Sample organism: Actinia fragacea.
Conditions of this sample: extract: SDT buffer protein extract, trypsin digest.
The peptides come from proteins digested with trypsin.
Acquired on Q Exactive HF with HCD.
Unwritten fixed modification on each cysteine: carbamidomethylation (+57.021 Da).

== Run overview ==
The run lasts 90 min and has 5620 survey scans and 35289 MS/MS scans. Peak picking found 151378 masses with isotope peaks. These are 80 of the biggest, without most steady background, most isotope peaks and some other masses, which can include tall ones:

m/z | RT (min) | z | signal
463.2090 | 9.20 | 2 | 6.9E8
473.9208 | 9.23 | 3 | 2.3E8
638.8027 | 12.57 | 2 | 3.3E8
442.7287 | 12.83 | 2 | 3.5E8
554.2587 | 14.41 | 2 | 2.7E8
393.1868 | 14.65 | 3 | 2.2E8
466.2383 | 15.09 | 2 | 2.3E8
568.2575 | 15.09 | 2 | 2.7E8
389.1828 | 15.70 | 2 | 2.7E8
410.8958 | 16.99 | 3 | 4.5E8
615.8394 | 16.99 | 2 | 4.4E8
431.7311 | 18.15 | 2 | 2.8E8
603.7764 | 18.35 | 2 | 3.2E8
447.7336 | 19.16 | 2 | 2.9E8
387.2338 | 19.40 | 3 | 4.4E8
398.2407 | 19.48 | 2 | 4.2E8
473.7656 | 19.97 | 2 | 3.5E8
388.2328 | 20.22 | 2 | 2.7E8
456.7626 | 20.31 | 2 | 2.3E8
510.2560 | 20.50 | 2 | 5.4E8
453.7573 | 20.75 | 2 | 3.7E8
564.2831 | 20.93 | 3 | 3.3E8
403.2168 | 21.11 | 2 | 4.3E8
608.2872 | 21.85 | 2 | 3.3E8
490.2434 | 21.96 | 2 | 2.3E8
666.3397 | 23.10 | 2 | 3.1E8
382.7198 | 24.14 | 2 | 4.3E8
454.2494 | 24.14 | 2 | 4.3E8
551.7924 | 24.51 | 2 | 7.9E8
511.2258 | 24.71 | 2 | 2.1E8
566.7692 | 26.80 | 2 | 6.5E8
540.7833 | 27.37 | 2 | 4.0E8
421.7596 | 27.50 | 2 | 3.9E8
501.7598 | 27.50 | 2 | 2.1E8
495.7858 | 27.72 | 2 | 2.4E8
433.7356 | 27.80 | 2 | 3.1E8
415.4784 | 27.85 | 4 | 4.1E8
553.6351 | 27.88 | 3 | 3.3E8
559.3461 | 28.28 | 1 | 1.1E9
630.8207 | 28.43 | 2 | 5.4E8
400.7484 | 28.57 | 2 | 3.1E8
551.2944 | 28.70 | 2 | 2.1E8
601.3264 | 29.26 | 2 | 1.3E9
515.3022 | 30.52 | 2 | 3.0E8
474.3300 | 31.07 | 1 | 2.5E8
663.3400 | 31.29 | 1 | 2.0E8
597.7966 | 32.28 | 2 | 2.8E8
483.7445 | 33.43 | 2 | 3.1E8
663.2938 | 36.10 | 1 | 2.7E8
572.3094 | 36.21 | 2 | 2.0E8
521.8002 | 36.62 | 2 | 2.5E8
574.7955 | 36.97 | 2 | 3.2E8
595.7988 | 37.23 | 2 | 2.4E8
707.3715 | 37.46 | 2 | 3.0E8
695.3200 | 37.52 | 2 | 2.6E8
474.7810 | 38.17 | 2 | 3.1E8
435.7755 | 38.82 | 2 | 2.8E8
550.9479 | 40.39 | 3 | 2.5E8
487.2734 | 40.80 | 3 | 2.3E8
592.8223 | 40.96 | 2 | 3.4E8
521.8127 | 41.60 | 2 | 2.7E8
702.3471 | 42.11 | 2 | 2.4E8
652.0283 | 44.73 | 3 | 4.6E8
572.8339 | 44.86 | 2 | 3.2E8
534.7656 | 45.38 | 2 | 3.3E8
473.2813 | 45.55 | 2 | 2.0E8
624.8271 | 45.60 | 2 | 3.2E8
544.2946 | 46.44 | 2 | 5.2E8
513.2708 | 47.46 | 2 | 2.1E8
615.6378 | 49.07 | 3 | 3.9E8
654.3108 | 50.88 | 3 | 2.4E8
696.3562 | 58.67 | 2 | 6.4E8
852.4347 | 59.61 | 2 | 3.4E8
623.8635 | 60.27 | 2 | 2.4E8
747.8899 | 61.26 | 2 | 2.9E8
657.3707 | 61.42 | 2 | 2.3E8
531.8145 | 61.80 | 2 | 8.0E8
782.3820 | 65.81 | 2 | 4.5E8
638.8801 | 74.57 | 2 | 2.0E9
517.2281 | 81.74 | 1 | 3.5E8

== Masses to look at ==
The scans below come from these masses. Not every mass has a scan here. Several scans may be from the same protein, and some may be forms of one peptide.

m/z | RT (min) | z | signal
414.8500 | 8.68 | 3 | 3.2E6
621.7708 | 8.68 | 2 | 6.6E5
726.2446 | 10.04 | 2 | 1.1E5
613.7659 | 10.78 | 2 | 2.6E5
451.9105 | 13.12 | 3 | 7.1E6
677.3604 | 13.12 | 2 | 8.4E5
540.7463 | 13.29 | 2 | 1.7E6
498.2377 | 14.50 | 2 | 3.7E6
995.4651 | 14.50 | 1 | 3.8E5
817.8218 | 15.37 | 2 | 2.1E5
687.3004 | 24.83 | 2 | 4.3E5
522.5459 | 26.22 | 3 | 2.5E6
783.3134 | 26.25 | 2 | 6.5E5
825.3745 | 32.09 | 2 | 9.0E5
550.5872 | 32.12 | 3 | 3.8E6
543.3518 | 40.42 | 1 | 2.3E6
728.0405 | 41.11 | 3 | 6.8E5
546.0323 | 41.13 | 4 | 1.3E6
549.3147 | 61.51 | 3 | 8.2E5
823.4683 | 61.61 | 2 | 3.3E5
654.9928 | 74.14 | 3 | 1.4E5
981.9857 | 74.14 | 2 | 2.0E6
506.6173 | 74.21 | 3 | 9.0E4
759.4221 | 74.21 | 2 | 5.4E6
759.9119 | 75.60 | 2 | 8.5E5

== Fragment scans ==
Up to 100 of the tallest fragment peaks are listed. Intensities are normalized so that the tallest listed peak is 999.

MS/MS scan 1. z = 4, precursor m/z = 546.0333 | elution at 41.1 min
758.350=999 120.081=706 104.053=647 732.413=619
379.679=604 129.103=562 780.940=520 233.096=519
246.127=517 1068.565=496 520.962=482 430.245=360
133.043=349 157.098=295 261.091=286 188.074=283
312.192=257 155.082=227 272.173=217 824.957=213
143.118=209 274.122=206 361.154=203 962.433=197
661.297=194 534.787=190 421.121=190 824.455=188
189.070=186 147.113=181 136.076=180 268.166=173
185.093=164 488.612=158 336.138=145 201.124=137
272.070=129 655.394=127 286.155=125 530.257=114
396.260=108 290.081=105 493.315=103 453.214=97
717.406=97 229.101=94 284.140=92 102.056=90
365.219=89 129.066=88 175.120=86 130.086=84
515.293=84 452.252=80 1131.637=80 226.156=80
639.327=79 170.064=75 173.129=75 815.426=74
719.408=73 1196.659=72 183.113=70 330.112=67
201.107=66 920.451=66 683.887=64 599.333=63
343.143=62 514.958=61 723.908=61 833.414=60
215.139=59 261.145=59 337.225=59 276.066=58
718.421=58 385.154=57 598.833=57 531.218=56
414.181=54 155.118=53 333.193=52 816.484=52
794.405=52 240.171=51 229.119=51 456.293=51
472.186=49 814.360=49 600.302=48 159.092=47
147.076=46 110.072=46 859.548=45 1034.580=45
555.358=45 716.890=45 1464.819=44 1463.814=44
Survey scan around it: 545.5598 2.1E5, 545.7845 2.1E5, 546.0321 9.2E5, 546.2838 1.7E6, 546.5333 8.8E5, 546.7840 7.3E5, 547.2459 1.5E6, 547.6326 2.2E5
Peak annotations: 102.06 (immonium E), 104.05 (immonium M), 129.10 (y1-H2O), 130.09 (y1-NH3), 133.04 (immonium C(cam)), 147.11 (y1), 159.09 (immonium W), 233.10 (a2), 261.09 (b2), 268.17 (internal PGI), 333.19 (y2), 343.14 (internal CLS-H2O), 361.15 (internal CLS), 365.22 (internal PPGI), 396.26 (internal PGIK), 414.18 (internal PGVC), 421.12 (b3), 430.25 (y3), 488.61 (y13+++), 493.32 (internal PPGIK), 520.96 (y14+++), 534.79 (y9++), 598.83 (y10++), 599.33 (y10++ isotope), 639.33 (internal PGVCPK), 655.39 (y5), 683.89 (y12++), 732.41 (y13++), 780.94 (y14++), 815.43 (y6), 824.46 (y15++), 824.96 (y15++ isotope), 1068.57 (y9), 1196.66 (y10), 1463.81 (y13), 1464.82 (y13 isotope)
Top hit: MECLSPPGIKPGVCPKPWK - 0.99

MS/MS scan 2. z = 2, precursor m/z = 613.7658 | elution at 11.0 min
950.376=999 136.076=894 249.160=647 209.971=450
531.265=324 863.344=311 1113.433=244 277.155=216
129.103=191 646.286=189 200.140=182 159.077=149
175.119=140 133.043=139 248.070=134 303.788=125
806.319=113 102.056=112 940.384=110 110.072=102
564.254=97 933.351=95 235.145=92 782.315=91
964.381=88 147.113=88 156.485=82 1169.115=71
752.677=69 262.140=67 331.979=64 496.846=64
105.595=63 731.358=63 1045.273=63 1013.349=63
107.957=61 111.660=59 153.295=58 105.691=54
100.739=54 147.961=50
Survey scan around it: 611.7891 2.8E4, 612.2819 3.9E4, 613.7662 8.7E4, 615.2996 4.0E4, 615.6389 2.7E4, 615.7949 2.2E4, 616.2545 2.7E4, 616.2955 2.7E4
Peak annotations: 133.04 (immonium C(cam)), 136.08 (immonium Y), 175.12 (y1), 249.16 (a2), 277.16 (b2), 531.27 (y5), 646.29 (y6), 806.32 (y7), 863.34 (y8), 933.35 (y9-NH3), 950.38 (y9), 1113.43 (y10)
Top hit: IYSGCDGNANR - 0.99

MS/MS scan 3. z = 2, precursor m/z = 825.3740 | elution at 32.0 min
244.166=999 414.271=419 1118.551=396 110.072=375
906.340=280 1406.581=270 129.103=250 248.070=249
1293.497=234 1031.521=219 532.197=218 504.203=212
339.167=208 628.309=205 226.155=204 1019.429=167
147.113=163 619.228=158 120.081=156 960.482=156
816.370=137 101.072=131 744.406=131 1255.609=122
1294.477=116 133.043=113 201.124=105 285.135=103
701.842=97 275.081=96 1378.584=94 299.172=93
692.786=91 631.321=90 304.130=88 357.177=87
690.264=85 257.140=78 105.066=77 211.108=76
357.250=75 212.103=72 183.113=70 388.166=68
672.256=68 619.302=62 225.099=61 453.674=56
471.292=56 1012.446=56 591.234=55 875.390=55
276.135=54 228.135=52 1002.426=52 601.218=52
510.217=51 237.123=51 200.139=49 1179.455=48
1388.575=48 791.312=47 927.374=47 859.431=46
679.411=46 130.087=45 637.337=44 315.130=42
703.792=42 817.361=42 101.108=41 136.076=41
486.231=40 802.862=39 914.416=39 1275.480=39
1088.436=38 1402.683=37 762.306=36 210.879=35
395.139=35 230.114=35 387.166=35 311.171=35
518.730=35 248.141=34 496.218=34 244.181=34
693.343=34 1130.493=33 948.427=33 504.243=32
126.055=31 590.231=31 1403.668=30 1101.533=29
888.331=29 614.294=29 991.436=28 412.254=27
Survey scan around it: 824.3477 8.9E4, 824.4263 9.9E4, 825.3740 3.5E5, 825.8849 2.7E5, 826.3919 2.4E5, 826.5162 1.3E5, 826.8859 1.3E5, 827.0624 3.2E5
Peak annotations: 101.11 (immonium K), 110.07 (immonium H), 120.08 (immonium F), 129.10 (y1-H2O), 130.09 (y1-NH3), 133.04 (immonium C(cam)), 147.11 (y1), 200.14 (internal NL-CO), 225.10 (internal HS), 226.16 (y2-H2O), 228.14 (internal NL), 244.17 (y2), 248.07 (b2), 257.14 (internal FH-CO), 275.08 (internal CN), 285.14 (internal FH), 357.25 (y3), 388.17 (internal ICN), 395.14 (b3), 453.67 (b8++), 471.29 (y4), 504.20 (a4), 510.22 (b9++), 532.20 (b4), 590.23 (b10++), 591.23 (a5), 601.22 (b5-H2O), 614.29 (y5-NH3), 619.23 (b5), 619.30 (y11-H2O++), 628.31 (y11++), 631.32 (y5), 672.26 (b6-H2O), 690.26 (b6), 701.84 (y12++), 703.79 (b12++), 744.41 (y6), 791.31 (b7), 816.37 (precursor-H2O++), 859.43 (y7), 888.33 (b8-H2O), 906.34 (b8), 960.48 (y8), 991.44 (a9), 1019.43 (b9), 1031.52 (y9), 1101.53 (y10-NH3), 1118.55 (y10), 1179.46 (b10), 1255.61 (y11), 1275.48 (b11-H2O), 1293.50 (b11), 1378.58 (a12), 1388.58 (b12-H2O), 1402.68 (y12), 1406.58 (b12)
Top hit: SCFHSATDICNLPK - 0.99

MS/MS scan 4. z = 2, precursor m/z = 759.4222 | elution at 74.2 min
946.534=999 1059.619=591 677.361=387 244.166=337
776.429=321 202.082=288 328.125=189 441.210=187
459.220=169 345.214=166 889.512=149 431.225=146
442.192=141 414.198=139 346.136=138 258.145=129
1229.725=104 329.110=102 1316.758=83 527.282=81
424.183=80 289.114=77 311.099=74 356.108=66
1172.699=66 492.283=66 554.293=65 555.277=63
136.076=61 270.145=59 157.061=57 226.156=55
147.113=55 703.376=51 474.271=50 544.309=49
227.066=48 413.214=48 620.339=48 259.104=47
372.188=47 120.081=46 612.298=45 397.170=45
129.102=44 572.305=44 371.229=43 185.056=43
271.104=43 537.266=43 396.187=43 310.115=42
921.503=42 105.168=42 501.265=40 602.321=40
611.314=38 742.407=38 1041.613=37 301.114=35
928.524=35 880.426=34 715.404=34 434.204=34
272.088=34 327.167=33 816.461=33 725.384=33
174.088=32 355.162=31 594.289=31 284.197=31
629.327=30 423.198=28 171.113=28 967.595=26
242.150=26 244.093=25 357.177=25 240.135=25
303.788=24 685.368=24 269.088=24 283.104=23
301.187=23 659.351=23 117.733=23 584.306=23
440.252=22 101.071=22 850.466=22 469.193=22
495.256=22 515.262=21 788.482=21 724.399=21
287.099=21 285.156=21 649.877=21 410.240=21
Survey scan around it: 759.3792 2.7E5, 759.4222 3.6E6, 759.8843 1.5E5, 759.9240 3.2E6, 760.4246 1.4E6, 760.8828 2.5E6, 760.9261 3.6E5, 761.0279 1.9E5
Peak annotations: 101.07 (immonium Q), 120.08 (immonium F), 129.10 (y1-H2O), 147.11 (y1), 171.11 (internal GL), 174.09 (a2), 185.06 (b2-NH3), 202.08 (b2), 226.16 (y2-H2O), 240.14 (internal SGL-H2O), 244.17 (y2), 258.15 (internal SGL), 259.10 (internal NSG), 271.10 (b3-H2O), 272.09 (b3-NH3), 284.20 (internal GLL), 285.16 (internal VGQ), 289.11 (b3), 328.13 (b4-H2O), 329.11 (b4-NH3), 345.21 (y3), 346.14 (b4), 371.23 (internal SGLL), 372.19 (internal NSGL), 431.23 (a5), 434.20 (internal GQFT), 441.21 (b5-H2O), 442.19 (b5-NH3), 459.22 (b5), 474.27 (y4-H2O), 492.28 (y4), 544.31 (a6), 554.29 (b6-H2O), 555.28 (b6-NH3), 572.31 (b6), 611.31 (b7-H2O), 612.30 (b7-NH3), 620.34 (y5), 629.33 (b7), 649.88 (y13-H2O++), 659.35 (y6-H2O), 677.36 (y6), 724.40 (b8-H2O), 725.38 (b8-NH3), 742.41 (b8), 776.43 (y7), 889.51 (y8), 928.52 (y9-H2O), 946.53 (y9), 1041.61 (y10-H2O), 1059.62 (y10), 1172.70 (y11), 1229.73 (y12), 1316.76 (y13)
Top hit: SNSGLLGLVGQFTPK - 0.99

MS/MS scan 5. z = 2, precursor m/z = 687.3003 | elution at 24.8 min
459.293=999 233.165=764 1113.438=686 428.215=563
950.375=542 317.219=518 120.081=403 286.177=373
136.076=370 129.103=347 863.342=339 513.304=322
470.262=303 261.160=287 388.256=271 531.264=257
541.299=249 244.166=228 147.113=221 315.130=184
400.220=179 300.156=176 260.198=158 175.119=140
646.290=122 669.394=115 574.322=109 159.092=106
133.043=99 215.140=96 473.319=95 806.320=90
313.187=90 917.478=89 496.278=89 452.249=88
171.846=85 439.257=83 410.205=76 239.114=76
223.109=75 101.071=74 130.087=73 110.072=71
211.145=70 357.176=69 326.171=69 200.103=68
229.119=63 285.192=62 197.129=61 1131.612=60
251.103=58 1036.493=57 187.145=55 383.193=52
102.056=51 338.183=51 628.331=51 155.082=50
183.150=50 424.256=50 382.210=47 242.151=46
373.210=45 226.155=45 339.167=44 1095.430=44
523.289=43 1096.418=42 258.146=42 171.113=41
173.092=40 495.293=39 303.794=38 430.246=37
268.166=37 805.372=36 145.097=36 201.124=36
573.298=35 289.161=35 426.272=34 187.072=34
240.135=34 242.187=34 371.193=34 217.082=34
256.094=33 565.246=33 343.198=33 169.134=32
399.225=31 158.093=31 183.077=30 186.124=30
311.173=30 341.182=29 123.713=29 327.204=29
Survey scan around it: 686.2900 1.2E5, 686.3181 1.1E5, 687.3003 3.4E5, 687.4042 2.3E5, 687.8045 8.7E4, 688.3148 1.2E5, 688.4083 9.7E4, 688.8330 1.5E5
Compared with scan 2, this peptide measures about 147.07 Da heavier. Recurring here: scan 2's y1, y5, y6, y7, y8, y9 and y10.
Peak annotations: 120.08 (immonium F), 133.04 (immonium C(cam)), 136.08 (immonium Y), 158.09 (y1-NH3), 175.12 (y1), 233.17 (a2), 261.16 (b2), 289.16 (y2), 531.26 (y5), 646.29 (y6), 806.32 (y7), 863.34 (y8), 950.38 (y9), 1095.43 (y10-H2O), 1096.42 (y10-NH3), 1113.44 (y10)
Top hit: FIYSGCDGNANR - 0.99

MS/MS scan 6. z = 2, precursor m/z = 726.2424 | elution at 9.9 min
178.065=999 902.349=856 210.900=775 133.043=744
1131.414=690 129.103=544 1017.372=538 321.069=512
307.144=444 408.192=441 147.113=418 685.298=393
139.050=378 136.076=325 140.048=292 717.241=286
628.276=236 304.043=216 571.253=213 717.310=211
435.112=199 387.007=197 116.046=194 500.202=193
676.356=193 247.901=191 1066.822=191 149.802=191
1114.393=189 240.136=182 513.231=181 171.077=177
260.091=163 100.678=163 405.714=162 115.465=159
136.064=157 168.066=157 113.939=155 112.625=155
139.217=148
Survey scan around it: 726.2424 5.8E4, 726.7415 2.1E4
Peak annotations: 129.10 (y1-H2O), 133.04 (a1), 136.08 (immonium Y), 147.11 (y1), 307.14 (y2), 321.07 (b2), 408.19 (y3), 435.11 (b3), 571.25 (y4), 628.28 (y5), 685.30 (y6), 717.24 (precursor-H2O++), 902.35 (y8), 1017.37 (y9), 1114.39 (y10-NH3), 1131.41 (y10)
Top hit: CCNDGCGGYTCK - 0.99

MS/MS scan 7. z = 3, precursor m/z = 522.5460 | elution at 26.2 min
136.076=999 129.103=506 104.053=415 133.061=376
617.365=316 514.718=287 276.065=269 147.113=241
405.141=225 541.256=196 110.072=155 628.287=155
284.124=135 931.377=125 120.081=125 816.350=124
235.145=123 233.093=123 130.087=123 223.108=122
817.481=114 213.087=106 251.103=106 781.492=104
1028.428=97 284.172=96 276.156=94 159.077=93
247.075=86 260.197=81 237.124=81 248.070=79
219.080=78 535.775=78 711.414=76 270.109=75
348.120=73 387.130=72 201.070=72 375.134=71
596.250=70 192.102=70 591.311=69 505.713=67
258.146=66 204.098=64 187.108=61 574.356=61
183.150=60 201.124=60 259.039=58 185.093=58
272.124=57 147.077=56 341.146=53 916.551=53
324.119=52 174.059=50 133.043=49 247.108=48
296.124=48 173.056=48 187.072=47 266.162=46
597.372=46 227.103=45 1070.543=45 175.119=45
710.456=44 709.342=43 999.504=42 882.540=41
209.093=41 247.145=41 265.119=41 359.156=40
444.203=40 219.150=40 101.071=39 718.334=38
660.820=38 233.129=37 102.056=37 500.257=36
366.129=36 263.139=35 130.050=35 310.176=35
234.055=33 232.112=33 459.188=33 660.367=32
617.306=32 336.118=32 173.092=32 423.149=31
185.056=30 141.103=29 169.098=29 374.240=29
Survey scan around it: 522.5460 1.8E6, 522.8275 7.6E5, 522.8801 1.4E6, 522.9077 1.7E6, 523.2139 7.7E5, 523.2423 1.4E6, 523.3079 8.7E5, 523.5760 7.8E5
Peak annotations: 104.05 (immonium M), 110.07 (immonium H), 129.10 (y1-H2O), 130.09 (y1-NH3), 133.04 (immonium C(cam)), 136.08 (immonium Y), 147.11 (y1), 248.07 (a2), 266.16 (y2-H2O), 270.11 (internal PDG), 276.07 (b2), 284.17 (y2), 375.13 (b3), 444.20 (y3), 505.71 (y9-H2O++), 514.72 (y9++), 541.26 (y4), 596.25 (y10++), 628.29 (y5), 816.35 (y7), 931.38 (y8), 1028.43 (y9)
Top hit: DCVYPDGMSPCHK - 0.99

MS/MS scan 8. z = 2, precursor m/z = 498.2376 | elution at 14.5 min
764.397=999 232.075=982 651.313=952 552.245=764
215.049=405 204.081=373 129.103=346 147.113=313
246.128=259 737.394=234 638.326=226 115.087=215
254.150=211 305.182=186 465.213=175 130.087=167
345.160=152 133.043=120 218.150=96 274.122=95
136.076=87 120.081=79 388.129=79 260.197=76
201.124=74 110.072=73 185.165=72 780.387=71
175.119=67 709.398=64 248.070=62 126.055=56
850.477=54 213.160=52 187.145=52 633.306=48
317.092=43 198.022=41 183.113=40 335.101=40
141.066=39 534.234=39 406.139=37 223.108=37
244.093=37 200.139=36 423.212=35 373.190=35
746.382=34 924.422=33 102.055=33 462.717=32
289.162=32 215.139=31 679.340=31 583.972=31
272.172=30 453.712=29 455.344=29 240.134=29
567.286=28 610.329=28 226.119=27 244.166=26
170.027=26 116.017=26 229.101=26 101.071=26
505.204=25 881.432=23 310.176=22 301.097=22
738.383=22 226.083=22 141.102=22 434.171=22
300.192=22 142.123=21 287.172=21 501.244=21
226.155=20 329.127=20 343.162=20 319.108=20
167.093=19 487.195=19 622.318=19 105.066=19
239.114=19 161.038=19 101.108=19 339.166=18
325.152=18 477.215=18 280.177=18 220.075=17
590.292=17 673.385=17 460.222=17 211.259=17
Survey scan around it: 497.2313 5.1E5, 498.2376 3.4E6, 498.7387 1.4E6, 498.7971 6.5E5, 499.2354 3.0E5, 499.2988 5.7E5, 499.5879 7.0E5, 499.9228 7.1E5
Peak annotations: 101.11 (immonium K), 129.10 (y1-H2O), 130.09 (y1-NH3), 133.04 (immonium C(cam)), 147.11 (y1), 185.17 (internal LV-CO), 200.14 (y2-H2O), 201.12 (y2-NH3), 204.08 (a2), 213.16 (internal LV), 218.15 (y2), 220.08 (internal SC-CO), 232.08 (b2), 246.13 (internal CL-CO), 248.07 (internal SC), 274.12 (internal CL), 287.17 (y3-H2O), 300.19 (internal LVS), 301.10 (internal CSA-H2O), 305.18 (y3), 317.09 (internal SCS-H2O), 319.11 (internal CSA), 335.10 (internal SCS), 345.16 (b3), 373.19 (internal CLV), 406.14 (internal SCSA), 434.17 (internal VSCS), 453.71 (y8-H2O++), 460.22 (internal CLVS), 462.72 (y8++), 465.21 (y4), 534.23 (y5-H2O), 552.25 (y5), 633.31 (y6-H2O), 651.31 (y6), 746.38 (y7-H2O), 764.40 (y7), 924.42 (y8)
Top hit: ACLVSCSAK - 0.99

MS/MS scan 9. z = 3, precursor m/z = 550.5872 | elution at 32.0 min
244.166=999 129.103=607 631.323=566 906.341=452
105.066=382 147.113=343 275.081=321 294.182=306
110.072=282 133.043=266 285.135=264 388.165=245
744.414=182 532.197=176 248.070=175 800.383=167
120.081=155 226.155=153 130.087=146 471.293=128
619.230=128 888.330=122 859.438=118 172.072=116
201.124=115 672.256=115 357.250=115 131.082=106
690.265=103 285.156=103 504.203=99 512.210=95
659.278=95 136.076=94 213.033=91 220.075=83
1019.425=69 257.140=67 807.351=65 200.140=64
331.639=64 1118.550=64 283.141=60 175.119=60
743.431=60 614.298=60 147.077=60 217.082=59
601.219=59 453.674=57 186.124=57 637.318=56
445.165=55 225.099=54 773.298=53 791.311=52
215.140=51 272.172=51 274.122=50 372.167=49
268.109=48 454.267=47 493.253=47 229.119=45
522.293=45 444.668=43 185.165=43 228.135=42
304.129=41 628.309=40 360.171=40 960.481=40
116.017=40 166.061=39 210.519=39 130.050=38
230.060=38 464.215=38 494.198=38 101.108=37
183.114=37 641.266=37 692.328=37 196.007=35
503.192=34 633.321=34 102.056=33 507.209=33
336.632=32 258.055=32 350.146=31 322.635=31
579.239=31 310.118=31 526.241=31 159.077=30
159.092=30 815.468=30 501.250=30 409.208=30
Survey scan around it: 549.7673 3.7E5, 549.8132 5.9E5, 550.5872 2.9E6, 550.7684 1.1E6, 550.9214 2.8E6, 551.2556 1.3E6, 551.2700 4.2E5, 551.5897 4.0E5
The same neutral mass as scan 3, in a different charge state and at about the same time. Recurring here: that scan's y3, y4, y5, y6, y7, y8, y10 and y11++.
Peak annotations: 101.11 (immonium K), 110.07 (immonium H), 120.08 (immonium F), 129.10 (y1-H2O), 130.09 (y1-NH3), 131.08 (internal SA-CO), 133.04 (immonium C(cam)), 147.11 (y1), 159.08 (internal SA), 200.14 (internal NL-CO), 201.12 (internal DI-CO), 217.08 (internal TD), 220.08 (a2), 225.10 (internal HS), 226.16 (y2-H2O), 228.14 (internal NL), 229.12 (internal DI), 230.06 (b2-H2O), 244.17 (y2), 248.07 (b2), 257.14 (internal FH-CO), 274.12 (internal IC), 275.08 (internal CN), 285.14 (internal FH), 310.12 (b5++), 336.63 (b6-H2O++), 357.25 (y3), 372.17 (internal FHS), 388.17 (internal ICN), 444.67 (b8-H2O++), 445.17 (internal CFH), 453.67 (b8++), 454.27 (y4-NH3), 471.29 (y4), 501.25 (internal ICNL), 503.19 (internal DICN), 504.20 (a4), 532.20 (b4), 601.22 (b5-H2O), 614.30 (y5-NH3), 619.23 (b5), 628.31 (y11++), 631.32 (y5), 672.26 (b6-H2O), 690.27 (b6), 744.41 (y6), 773.30 (b7-H2O), 791.31 (b7), 859.44 (y7), 888.33 (b8-H2O), 906.34 (b8), 960.48 (y8), 1019.43 (b9), 1118.55 (y10)
Top hit: SCFHSATDICNLPK - 0.99

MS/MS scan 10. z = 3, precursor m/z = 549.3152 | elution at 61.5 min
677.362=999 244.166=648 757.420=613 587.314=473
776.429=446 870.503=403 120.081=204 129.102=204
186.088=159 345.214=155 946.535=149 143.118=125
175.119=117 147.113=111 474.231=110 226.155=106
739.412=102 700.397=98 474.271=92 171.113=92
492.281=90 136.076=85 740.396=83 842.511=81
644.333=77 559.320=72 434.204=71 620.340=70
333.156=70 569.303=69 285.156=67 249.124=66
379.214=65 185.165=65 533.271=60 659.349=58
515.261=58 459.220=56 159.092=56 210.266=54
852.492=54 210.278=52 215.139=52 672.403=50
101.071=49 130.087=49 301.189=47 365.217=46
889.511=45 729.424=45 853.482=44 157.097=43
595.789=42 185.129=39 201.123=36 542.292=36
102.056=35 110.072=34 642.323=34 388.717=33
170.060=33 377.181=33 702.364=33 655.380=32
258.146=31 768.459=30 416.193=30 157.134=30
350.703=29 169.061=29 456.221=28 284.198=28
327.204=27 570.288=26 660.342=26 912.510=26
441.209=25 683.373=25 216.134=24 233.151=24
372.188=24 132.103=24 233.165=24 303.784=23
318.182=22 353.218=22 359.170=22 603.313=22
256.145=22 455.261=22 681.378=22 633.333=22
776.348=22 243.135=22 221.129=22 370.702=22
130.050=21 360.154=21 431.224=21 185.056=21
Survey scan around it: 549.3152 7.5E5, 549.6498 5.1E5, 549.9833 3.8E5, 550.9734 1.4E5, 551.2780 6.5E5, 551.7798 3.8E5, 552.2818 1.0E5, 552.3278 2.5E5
Compared with scan 4, the neutral mass is about 128.09 Da heavier. The peaks in common include scan 4's y2, y3, y4, y5, y6, y7, y8 and y9. Moved by the same mass: scan 4's b4 to 474.23 (b5 here), b5 to 587.31 (b6 here), b6 to 700.40 (b7 here), b7 to 757.42 (b8 here), b8 to 870.50 (b9 here).
Peak annotations: 101.07 (immonium Q), 120.08 (immonium F), 129.10 (y1-H2O), 130.09 (y1-NH3), 143.12 (internal GL-CO), 147.11 (y1), 157.10 (internal VG), 171.11 (internal GL), 186.09 (internal GQ), 216.13 (b2), 221.13 (internal FT-CO), 226.16 (y2-H2O), 244.17 (y2), 249.12 (internal FT), 258.15 (internal SGL), 284.20 (internal GLL), 285.16 (b6-H2O++), 327.20 (y3-H2O), 333.16 (internal GQF), 345.21 (y3), 350.70 (b7++), 359.17 (internal QFT-H2O), 370.70 (b8-NH3++), 372.19 (internal NSGL), 377.18 (internal QFT), 379.21 (b8++), 388.72 (y7++), 434.20 (internal GQFT), 456.22 (b5-H2O), 474.23 (b5), 474.27 (y4-H2O), 492.28 (y4), 559.32 (a6), 569.30 (b6-H2O), 570.29 (b6-NH3), 587.31 (b6), 603.31 (y5-NH3), 620.34 (y5), 659.35 (y6-H2O), 672.40 (a7), 677.36 (y6), 683.37 (b7-NH3), 700.40 (b7), 729.42 (a8), 739.41 (b8-H2O), 740.40 (b8-NH3), 757.42 (b8), 776.43 (y7), 842.51 (a9), 852.49 (b9-H2O), 853.48 (b9-NH3), 870.50 (b9), 889.51 (y8), 946.54 (y9)
Top hit: KSNSGLLGLVGQFTPK - 0.99

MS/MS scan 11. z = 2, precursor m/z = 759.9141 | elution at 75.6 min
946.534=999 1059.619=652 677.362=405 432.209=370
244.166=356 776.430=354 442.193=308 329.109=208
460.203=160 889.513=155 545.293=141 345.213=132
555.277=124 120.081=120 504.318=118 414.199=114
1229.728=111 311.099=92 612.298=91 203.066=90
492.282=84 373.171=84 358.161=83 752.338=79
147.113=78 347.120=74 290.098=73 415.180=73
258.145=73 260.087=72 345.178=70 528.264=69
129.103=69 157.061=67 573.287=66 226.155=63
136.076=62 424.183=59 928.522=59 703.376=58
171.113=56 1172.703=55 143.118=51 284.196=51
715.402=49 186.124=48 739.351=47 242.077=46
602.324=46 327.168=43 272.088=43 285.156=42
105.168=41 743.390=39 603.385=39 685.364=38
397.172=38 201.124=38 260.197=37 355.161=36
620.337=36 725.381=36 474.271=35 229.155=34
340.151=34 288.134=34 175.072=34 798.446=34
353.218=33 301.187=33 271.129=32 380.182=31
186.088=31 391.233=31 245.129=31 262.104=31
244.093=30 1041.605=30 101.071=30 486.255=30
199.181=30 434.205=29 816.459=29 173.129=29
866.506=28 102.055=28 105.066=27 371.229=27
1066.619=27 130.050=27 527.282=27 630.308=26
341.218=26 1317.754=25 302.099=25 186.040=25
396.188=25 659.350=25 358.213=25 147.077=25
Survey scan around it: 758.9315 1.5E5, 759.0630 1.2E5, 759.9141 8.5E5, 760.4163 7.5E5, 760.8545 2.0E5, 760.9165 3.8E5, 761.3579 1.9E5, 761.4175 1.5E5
Compared with scan 4, the neutral mass is about 0.98 Da heavier. Shared peaks include scan 4's y5, y6, y7, y8, y9, y10, y11 and y12. Shifted by that mass: scan 4's b2 to 203.07, b3 to 290.10, b4 to 347.12, b5 to 460.20, b6 to 573.29.
Peak annotations: 101.07 (immonium Q), 120.08 (immonium F), 129.10 (y1-H2O), 143.12 (internal GL-CO), 147.11 (y1), 171.11 (internal GL), 175.07 (a2), 186.04 (b2-NH3), 186.09 (internal GQ), 203.07 (b2), 226.16 (y2-H2O), 242.08 (internal N(deam)SG-H2O), 244.17 (y2), 258.15 (internal SGL), 260.09 (internal N(deam)SG), 262.10 (a3), 272.09 (b3-H2O), 284.20 (internal GLL), 285.16 (internal VGQ), 290.10 (b3), 329.11 (b4-H2O), 341.22 (internal GLLG), 345.21 (y3), 347.12 (b4), 371.23 (internal SGLL), 373.17 (internal N(deam)SGL), 432.21 (a5), 434.21 (internal GQFT), 442.19 (b5-H2O), 460.20 (b5), 474.27 (y4-H2O), 492.28 (y4), 545.29 (a6), 555.28 (b6-H2O), 573.29 (b6), 602.32 (y5-H2O), 612.30 (b7-H2O), 620.34 (y5), 630.31 (b7), 659.35 (y6-H2O), 677.36 (y6), 715.40 (a8), 725.38 (b8-H2O), 743.39 (b8), 776.43 (y7), 889.51 (y8), 928.52 (y9-H2O), 946.53 (y9), 1041.61 (y10-H2O), 1059.62 (y10), 1172.70 (y11), 1229.73 (y12)
Top hit: SN(deam)SGLLGLVGQFTPK - 0.98

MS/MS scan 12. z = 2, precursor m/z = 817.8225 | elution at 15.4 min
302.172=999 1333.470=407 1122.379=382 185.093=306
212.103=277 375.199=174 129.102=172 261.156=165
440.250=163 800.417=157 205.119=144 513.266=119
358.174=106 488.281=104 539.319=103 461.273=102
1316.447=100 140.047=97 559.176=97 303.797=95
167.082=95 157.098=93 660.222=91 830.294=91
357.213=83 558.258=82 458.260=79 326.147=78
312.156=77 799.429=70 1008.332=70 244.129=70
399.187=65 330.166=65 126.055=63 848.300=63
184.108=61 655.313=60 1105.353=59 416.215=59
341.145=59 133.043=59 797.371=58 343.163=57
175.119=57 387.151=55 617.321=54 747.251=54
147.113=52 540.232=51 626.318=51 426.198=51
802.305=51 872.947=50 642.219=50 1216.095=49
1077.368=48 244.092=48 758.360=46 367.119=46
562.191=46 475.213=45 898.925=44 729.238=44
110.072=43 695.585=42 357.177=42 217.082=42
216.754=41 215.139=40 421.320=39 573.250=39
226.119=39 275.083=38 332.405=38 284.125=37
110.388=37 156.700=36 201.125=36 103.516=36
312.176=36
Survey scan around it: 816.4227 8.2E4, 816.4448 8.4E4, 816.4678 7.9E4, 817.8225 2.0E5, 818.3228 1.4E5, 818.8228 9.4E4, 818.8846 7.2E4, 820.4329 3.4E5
Peak annotations: 110.07 (immonium H), 133.04 (a1), 205.12 (y2), 302.17 (y3), 326.15 (internal NPN), 399.19 (y4-NH3), 416.22 (y4), 513.27 (y5), 559.18 (b4), 642.22 (b5-H2O), 660.22 (b5), 729.24 (b6-H2O), 747.25 (b6), 830.29 (b7-H2O), 848.30 (b7), 1008.33 (b8), 1105.35 (b9-NH3), 1122.38 (b9), 1316.45 (b11-NH3), 1333.47 (b11)
Top hit: CCHTTSTCNPNPSV - 0.99

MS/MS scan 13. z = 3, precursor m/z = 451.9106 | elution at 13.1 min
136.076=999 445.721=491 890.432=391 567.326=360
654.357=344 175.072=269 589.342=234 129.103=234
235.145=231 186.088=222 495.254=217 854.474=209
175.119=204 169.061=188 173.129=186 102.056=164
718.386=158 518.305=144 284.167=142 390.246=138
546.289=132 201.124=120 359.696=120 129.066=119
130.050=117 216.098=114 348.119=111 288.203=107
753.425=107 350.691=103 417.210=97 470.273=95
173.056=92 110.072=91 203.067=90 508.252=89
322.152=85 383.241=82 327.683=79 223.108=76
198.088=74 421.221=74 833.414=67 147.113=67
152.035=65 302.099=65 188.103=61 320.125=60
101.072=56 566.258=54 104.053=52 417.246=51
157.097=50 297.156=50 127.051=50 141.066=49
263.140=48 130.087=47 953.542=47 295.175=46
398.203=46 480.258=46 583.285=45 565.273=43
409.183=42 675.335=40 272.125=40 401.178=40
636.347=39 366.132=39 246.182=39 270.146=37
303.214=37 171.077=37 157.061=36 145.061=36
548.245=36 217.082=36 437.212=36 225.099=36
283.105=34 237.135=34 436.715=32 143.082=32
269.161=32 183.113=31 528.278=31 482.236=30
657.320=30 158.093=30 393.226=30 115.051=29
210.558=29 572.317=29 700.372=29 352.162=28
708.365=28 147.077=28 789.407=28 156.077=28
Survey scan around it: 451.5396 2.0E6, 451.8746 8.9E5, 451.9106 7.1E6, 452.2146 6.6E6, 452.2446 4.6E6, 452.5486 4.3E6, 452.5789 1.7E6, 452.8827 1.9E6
Peak annotations: 101.07 (immonium Q), 110.07 (immonium H), 129.10 (y1-H2O), 130.09 (y1-NH3), 147.11 (y1), 158.09 (a2), 169.06 (b2-NH3), 186.09 (b2), 246.18 (y2), 272.13 (internal SPS), 283.11 (b3-NH3), 284.17 (y5++), 322.15 (internal PSH), 327.68 (y6++), 383.24 (y3), 401.18 (b4), 409.18 (internal SPSH), 421.22 (internal PSHV), 470.27 (y4), 482.24 (b5-H2O), 567.33 (y5), 583.29 (b6-H2O), 636.35 (y6-H2O), 654.36 (y6), 753.43 (y7), 854.47 (y8), 953.54 (y9)
Top hit: GQNTVTVSPSHVK - 0.99

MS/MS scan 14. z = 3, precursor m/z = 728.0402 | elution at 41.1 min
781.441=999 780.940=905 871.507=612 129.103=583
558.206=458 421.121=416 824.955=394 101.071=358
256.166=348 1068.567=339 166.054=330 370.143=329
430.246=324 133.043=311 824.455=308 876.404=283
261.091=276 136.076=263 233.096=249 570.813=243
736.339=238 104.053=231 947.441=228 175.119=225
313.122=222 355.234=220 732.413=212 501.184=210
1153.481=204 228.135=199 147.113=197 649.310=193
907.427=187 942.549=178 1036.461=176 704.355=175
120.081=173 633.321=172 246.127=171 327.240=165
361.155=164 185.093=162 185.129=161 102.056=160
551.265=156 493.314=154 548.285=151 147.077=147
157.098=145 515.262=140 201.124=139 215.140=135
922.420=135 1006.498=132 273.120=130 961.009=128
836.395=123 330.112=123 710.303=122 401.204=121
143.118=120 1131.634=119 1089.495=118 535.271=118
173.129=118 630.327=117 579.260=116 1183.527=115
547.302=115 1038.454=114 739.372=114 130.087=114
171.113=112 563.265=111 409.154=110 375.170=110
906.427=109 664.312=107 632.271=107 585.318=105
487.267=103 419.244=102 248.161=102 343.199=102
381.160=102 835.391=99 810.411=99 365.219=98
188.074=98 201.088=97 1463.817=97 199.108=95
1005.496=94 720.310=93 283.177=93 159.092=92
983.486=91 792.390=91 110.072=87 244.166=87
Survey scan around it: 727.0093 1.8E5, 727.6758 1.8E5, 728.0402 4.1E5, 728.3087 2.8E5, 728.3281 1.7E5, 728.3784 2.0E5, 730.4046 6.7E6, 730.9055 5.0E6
Peak annotations: 102.06 (immonium E), 104.05 (immonium M), 129.10 (y1-H2O), 130.09 (y1-NH3), 133.04 (immonium C(cam)), 147.11 (y1), 159.09 (immonium W), 233.10 (a2), 261.09 (b2), 283.18 (internal KPG), 361.16 (internal CLS), 365.22 (internal PPGI), 421.12 (b3), 430.25 (y3), 493.31 (internal PPGIK), 732.41 (y13++), 780.94 (y14++), 781.44 (y14++ isotope), 824.46 (y15++), 824.96 (y15++ isotope), 961.01 (y17++), 1068.57 (y9), 1463.82 (y13)
Top hit: MECLSPPGIKPGVCPKPWK isolated at M+1 - 0.90

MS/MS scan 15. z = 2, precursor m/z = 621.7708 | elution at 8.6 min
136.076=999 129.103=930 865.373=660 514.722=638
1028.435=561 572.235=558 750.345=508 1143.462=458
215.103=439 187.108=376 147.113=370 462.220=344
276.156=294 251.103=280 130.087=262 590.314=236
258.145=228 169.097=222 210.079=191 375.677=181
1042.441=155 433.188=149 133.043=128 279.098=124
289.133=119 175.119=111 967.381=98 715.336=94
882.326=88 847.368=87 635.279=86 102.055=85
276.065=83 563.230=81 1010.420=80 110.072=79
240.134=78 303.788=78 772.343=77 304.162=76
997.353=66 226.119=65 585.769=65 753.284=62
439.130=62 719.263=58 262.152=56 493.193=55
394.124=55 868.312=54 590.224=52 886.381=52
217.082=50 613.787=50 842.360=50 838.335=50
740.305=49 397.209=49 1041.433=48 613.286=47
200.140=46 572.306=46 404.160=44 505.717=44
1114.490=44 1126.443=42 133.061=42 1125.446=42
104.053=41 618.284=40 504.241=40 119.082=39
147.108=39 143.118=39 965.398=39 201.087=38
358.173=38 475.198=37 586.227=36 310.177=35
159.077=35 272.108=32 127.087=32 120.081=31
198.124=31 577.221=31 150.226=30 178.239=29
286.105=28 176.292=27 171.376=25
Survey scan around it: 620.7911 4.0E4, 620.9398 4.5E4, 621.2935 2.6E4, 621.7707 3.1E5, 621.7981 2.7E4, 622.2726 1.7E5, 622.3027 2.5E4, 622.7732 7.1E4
Peak annotations: 102.06 (immonium E), 129.10 (y1-H2O), 130.09 (y1-NH3), 133.04 (immonium C(cam)), 136.08 (immonium Y), 147.11 (y1), 187.11 (a2), 215.10 (b2), 251.10 (internal DY-CO), 258.15 (y2-H2O), 276.07 (internal DC), 276.16 (y2), 279.10 (internal DY), 289.13 (internal CK), 375.68 (y6++), 394.12 (internal DYD), 404.16 (internal DCK), 433.19 (y7++), 439.13 (internal YDC), 462.22 (y4), 475.20 (internal CKGE), 493.19 (b4), 505.72 (y8-H2O++), 514.72 (y8++), 563.23 (y9-H2O++), 572.24 (y9++), 572.31 (y5-H2O), 590.31 (y5), 750.35 (y6), 838.34 (b7), 847.37 (y7-H2O), 865.37 (y7), 967.38 (b8), 1010.42 (y8-H2O), 1028.44 (y8), 1125.45 (y9-H2O), 1126.44 (y9-NH3), 1143.46 (y9)
Top hit: VDYDCKGEEK - 0.99

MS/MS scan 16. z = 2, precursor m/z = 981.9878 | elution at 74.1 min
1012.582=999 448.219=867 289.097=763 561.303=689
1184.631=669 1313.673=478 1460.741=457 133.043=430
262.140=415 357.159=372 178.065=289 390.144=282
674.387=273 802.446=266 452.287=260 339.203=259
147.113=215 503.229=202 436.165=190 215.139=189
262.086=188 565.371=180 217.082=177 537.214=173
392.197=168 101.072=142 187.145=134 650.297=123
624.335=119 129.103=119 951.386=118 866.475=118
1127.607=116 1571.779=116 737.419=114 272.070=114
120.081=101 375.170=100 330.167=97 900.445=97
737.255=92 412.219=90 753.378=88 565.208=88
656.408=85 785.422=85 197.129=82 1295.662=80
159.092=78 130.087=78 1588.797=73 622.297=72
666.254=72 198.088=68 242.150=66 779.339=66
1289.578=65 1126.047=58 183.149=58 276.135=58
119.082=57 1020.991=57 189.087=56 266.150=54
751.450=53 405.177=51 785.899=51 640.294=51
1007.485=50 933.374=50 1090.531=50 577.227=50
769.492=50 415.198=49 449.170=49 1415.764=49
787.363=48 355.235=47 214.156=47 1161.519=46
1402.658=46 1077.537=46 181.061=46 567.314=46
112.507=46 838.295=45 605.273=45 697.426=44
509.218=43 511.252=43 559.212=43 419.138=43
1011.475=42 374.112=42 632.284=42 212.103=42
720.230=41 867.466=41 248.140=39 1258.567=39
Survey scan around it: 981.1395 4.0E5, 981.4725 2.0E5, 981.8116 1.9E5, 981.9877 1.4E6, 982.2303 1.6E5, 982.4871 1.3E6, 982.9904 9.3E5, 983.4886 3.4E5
Peak annotations: 101.07 (immonium Q), 120.08 (immonium F), 129.10 (y1-H2O), 130.09 (y1-NH3), 133.04 (immonium C(cam)), 147.11 (y1), 159.09 (immonium W), 187.15 (a2), 197.13 (b2-H2O), 214.16 (internal IQ-CO), 215.14 (b2), 242.15 (internal IQ), 248.14 (internal QF-CO), 262.09 (internal TC), 262.14 (y2), 276.14 (internal QF), 289.10 (internal CQ), 339.20 (internal PIQ), 355.24 (internal IQI), 357.16 (b3-H2O), 375.17 (b3), 390.14 (internal TCQ), 405.18 (internal QFE), 415.20 (internal IWD), 436.17 (internal CQF), 448.22 (y3), 449.17 (internal FEGD), 452.29 (internal PIQI), 503.23 (b4), 537.21 (internal TCQF), 561.30 (y4), 565.21 (internal CQFE), 565.37 (internal PIQII), 622.30 (a5), 632.28 (b5-H2O), 650.30 (b5), 674.39 (y5), 751.45 (internal PIQIIW), 779.34 (b6), 785.42 (y6-NH3), 785.90 (y13-H2O++), 802.45 (y6), 933.37 (b8-H2O), 951.39 (b8), 1012.58 (y8), 1127.61 (y9), 1161.52 (b10), 1184.63 (y10), 1289.58 (b11), 1295.66 (y11-H2O), 1313.67 (y11), 1402.66 (b12), 1460.74 (y12), 1571.78 (y13-NH3), 1588.80 (y13)
Top hit: ITCQFEGDPIQIIWDK - 0.99

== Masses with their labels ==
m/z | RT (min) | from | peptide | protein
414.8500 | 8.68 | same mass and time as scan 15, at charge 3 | VDYDCKGEEK | Neurogenic locus notch homolog protein 1-like isoform X1 (A0A6P8IW82)
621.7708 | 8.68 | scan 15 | VDYDCKGEEK | Neurogenic locus notch homolog protein 1-like isoform X1 (A0A6P8IW82)
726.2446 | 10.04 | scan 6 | CCNDGCGGYTCK | Neurogenic locus notch homolog protein 1-like isoform X1 (A0A6P8IW82)
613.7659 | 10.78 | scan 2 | IYSGCDGNANR | Neurogenic locus notch homolog protein 1-like isoform X1 (A0A6P8IW82)
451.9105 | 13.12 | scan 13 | GQNTVTVSPSHVK | Neurogenic locus notch homolog protein 1-like isoform X1 (A0A6P8IW82)
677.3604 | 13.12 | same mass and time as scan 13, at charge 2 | GQNTVTVSPSHVK | Neurogenic locus notch homolog protein 1-like isoform X1 (A0A6P8IW82)
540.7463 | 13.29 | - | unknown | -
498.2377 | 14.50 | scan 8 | ACLVSCSAK | Neurogenic locus notch homolog protein 1-like isoform X1 (A0A6P8IW82)
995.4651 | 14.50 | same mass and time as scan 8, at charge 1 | ACLVSCSAK | Neurogenic locus notch homolog protein 1-like isoform X1 (A0A6P8IW82)
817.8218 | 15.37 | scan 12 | CCHTTSTCNPNPSV | Neurogenic locus notch homolog protein 1-like isoform X1 (A0A6P8IW82)
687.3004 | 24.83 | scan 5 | FIYSGCDGNANR | Neurogenic locus notch homolog protein 1-like isoform X1 (A0A6P8IW82)
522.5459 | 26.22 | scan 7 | DCVYPDGMSPCHK | Neurogenic locus notch homolog protein 1-like isoform X1 (A0A6P8IW82)
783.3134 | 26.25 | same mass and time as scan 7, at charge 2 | DCVYPDGMSPCHK | Neurogenic locus notch homolog protein 1-like isoform X1 (A0A6P8IW82)
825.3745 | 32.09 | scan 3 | SCFHSATDICNLPK | Neurogenic locus notch homolog protein 1-like isoform X1 (A0A6P8IW82)
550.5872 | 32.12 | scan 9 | SCFHSATDICNLPK | Neurogenic locus notch homolog protein 1-like isoform X1 (A0A6P8IW82)
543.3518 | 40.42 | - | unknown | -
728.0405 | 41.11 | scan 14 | MECLSPPGIKPGVCPKPWK isolated at M+1 | Neurogenic locus notch homolog protein 1-like isoform X1 (A0A6P8IW82)
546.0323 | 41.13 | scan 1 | MECLSPPGIKPGVCPKPWK | Neurogenic locus notch homolog protein 1-like isoform X1 (A0A6P8IW82)
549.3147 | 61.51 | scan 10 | KSNSGLLGLVGQFTPK | Neurogenic locus notch homolog protein 1-like isoform X1 (A0A6P8IW82)
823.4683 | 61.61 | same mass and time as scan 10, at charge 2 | KSNSGLLGLVGQFTPK | Neurogenic locus notch homolog protein 1-like isoform X1 (A0A6P8IW82)
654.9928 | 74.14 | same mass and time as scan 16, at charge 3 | ITCQFEGDPIQIIWDK | Neurogenic locus notch homolog protein 1-like isoform X1 (A0A6P8IW82)
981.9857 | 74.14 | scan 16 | ITCQFEGDPIQIIWDK | Neurogenic locus notch homolog protein 1-like isoform X1 (A0A6P8IW82)
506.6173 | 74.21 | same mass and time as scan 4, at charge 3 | SNSGLLGLVGQFTPK | Neurogenic locus notch homolog protein 1-like isoform X1 (A0A6P8IW82)
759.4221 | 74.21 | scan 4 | SNSGLLGLVGQFTPK | Neurogenic locus notch homolog protein 1-like isoform X1 (A0A6P8IW82)
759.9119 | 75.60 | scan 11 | SN(deam)SGLLGLVGQFTPK | Neurogenic locus notch homolog protein 1-like isoform X1 (A0A6P8IW82)

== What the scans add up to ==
- Scans 1, 2, 3, 4, 5, 6, 7, 8, 9, 10, 11, 12, 13, 14, 15 and 16: 13 peptides of Neurogenic locus notch homolog protein 1-like isoform X1 (LOC116305499, A0A6P8IW82, Actinia tenebrosa). These scans cover residues 56-67, 112-125, 210-222, 234-249, 365-378, 419-427, 458-469, 702-720, 735-744, 932-944 and 947-962 of its 2347 residues.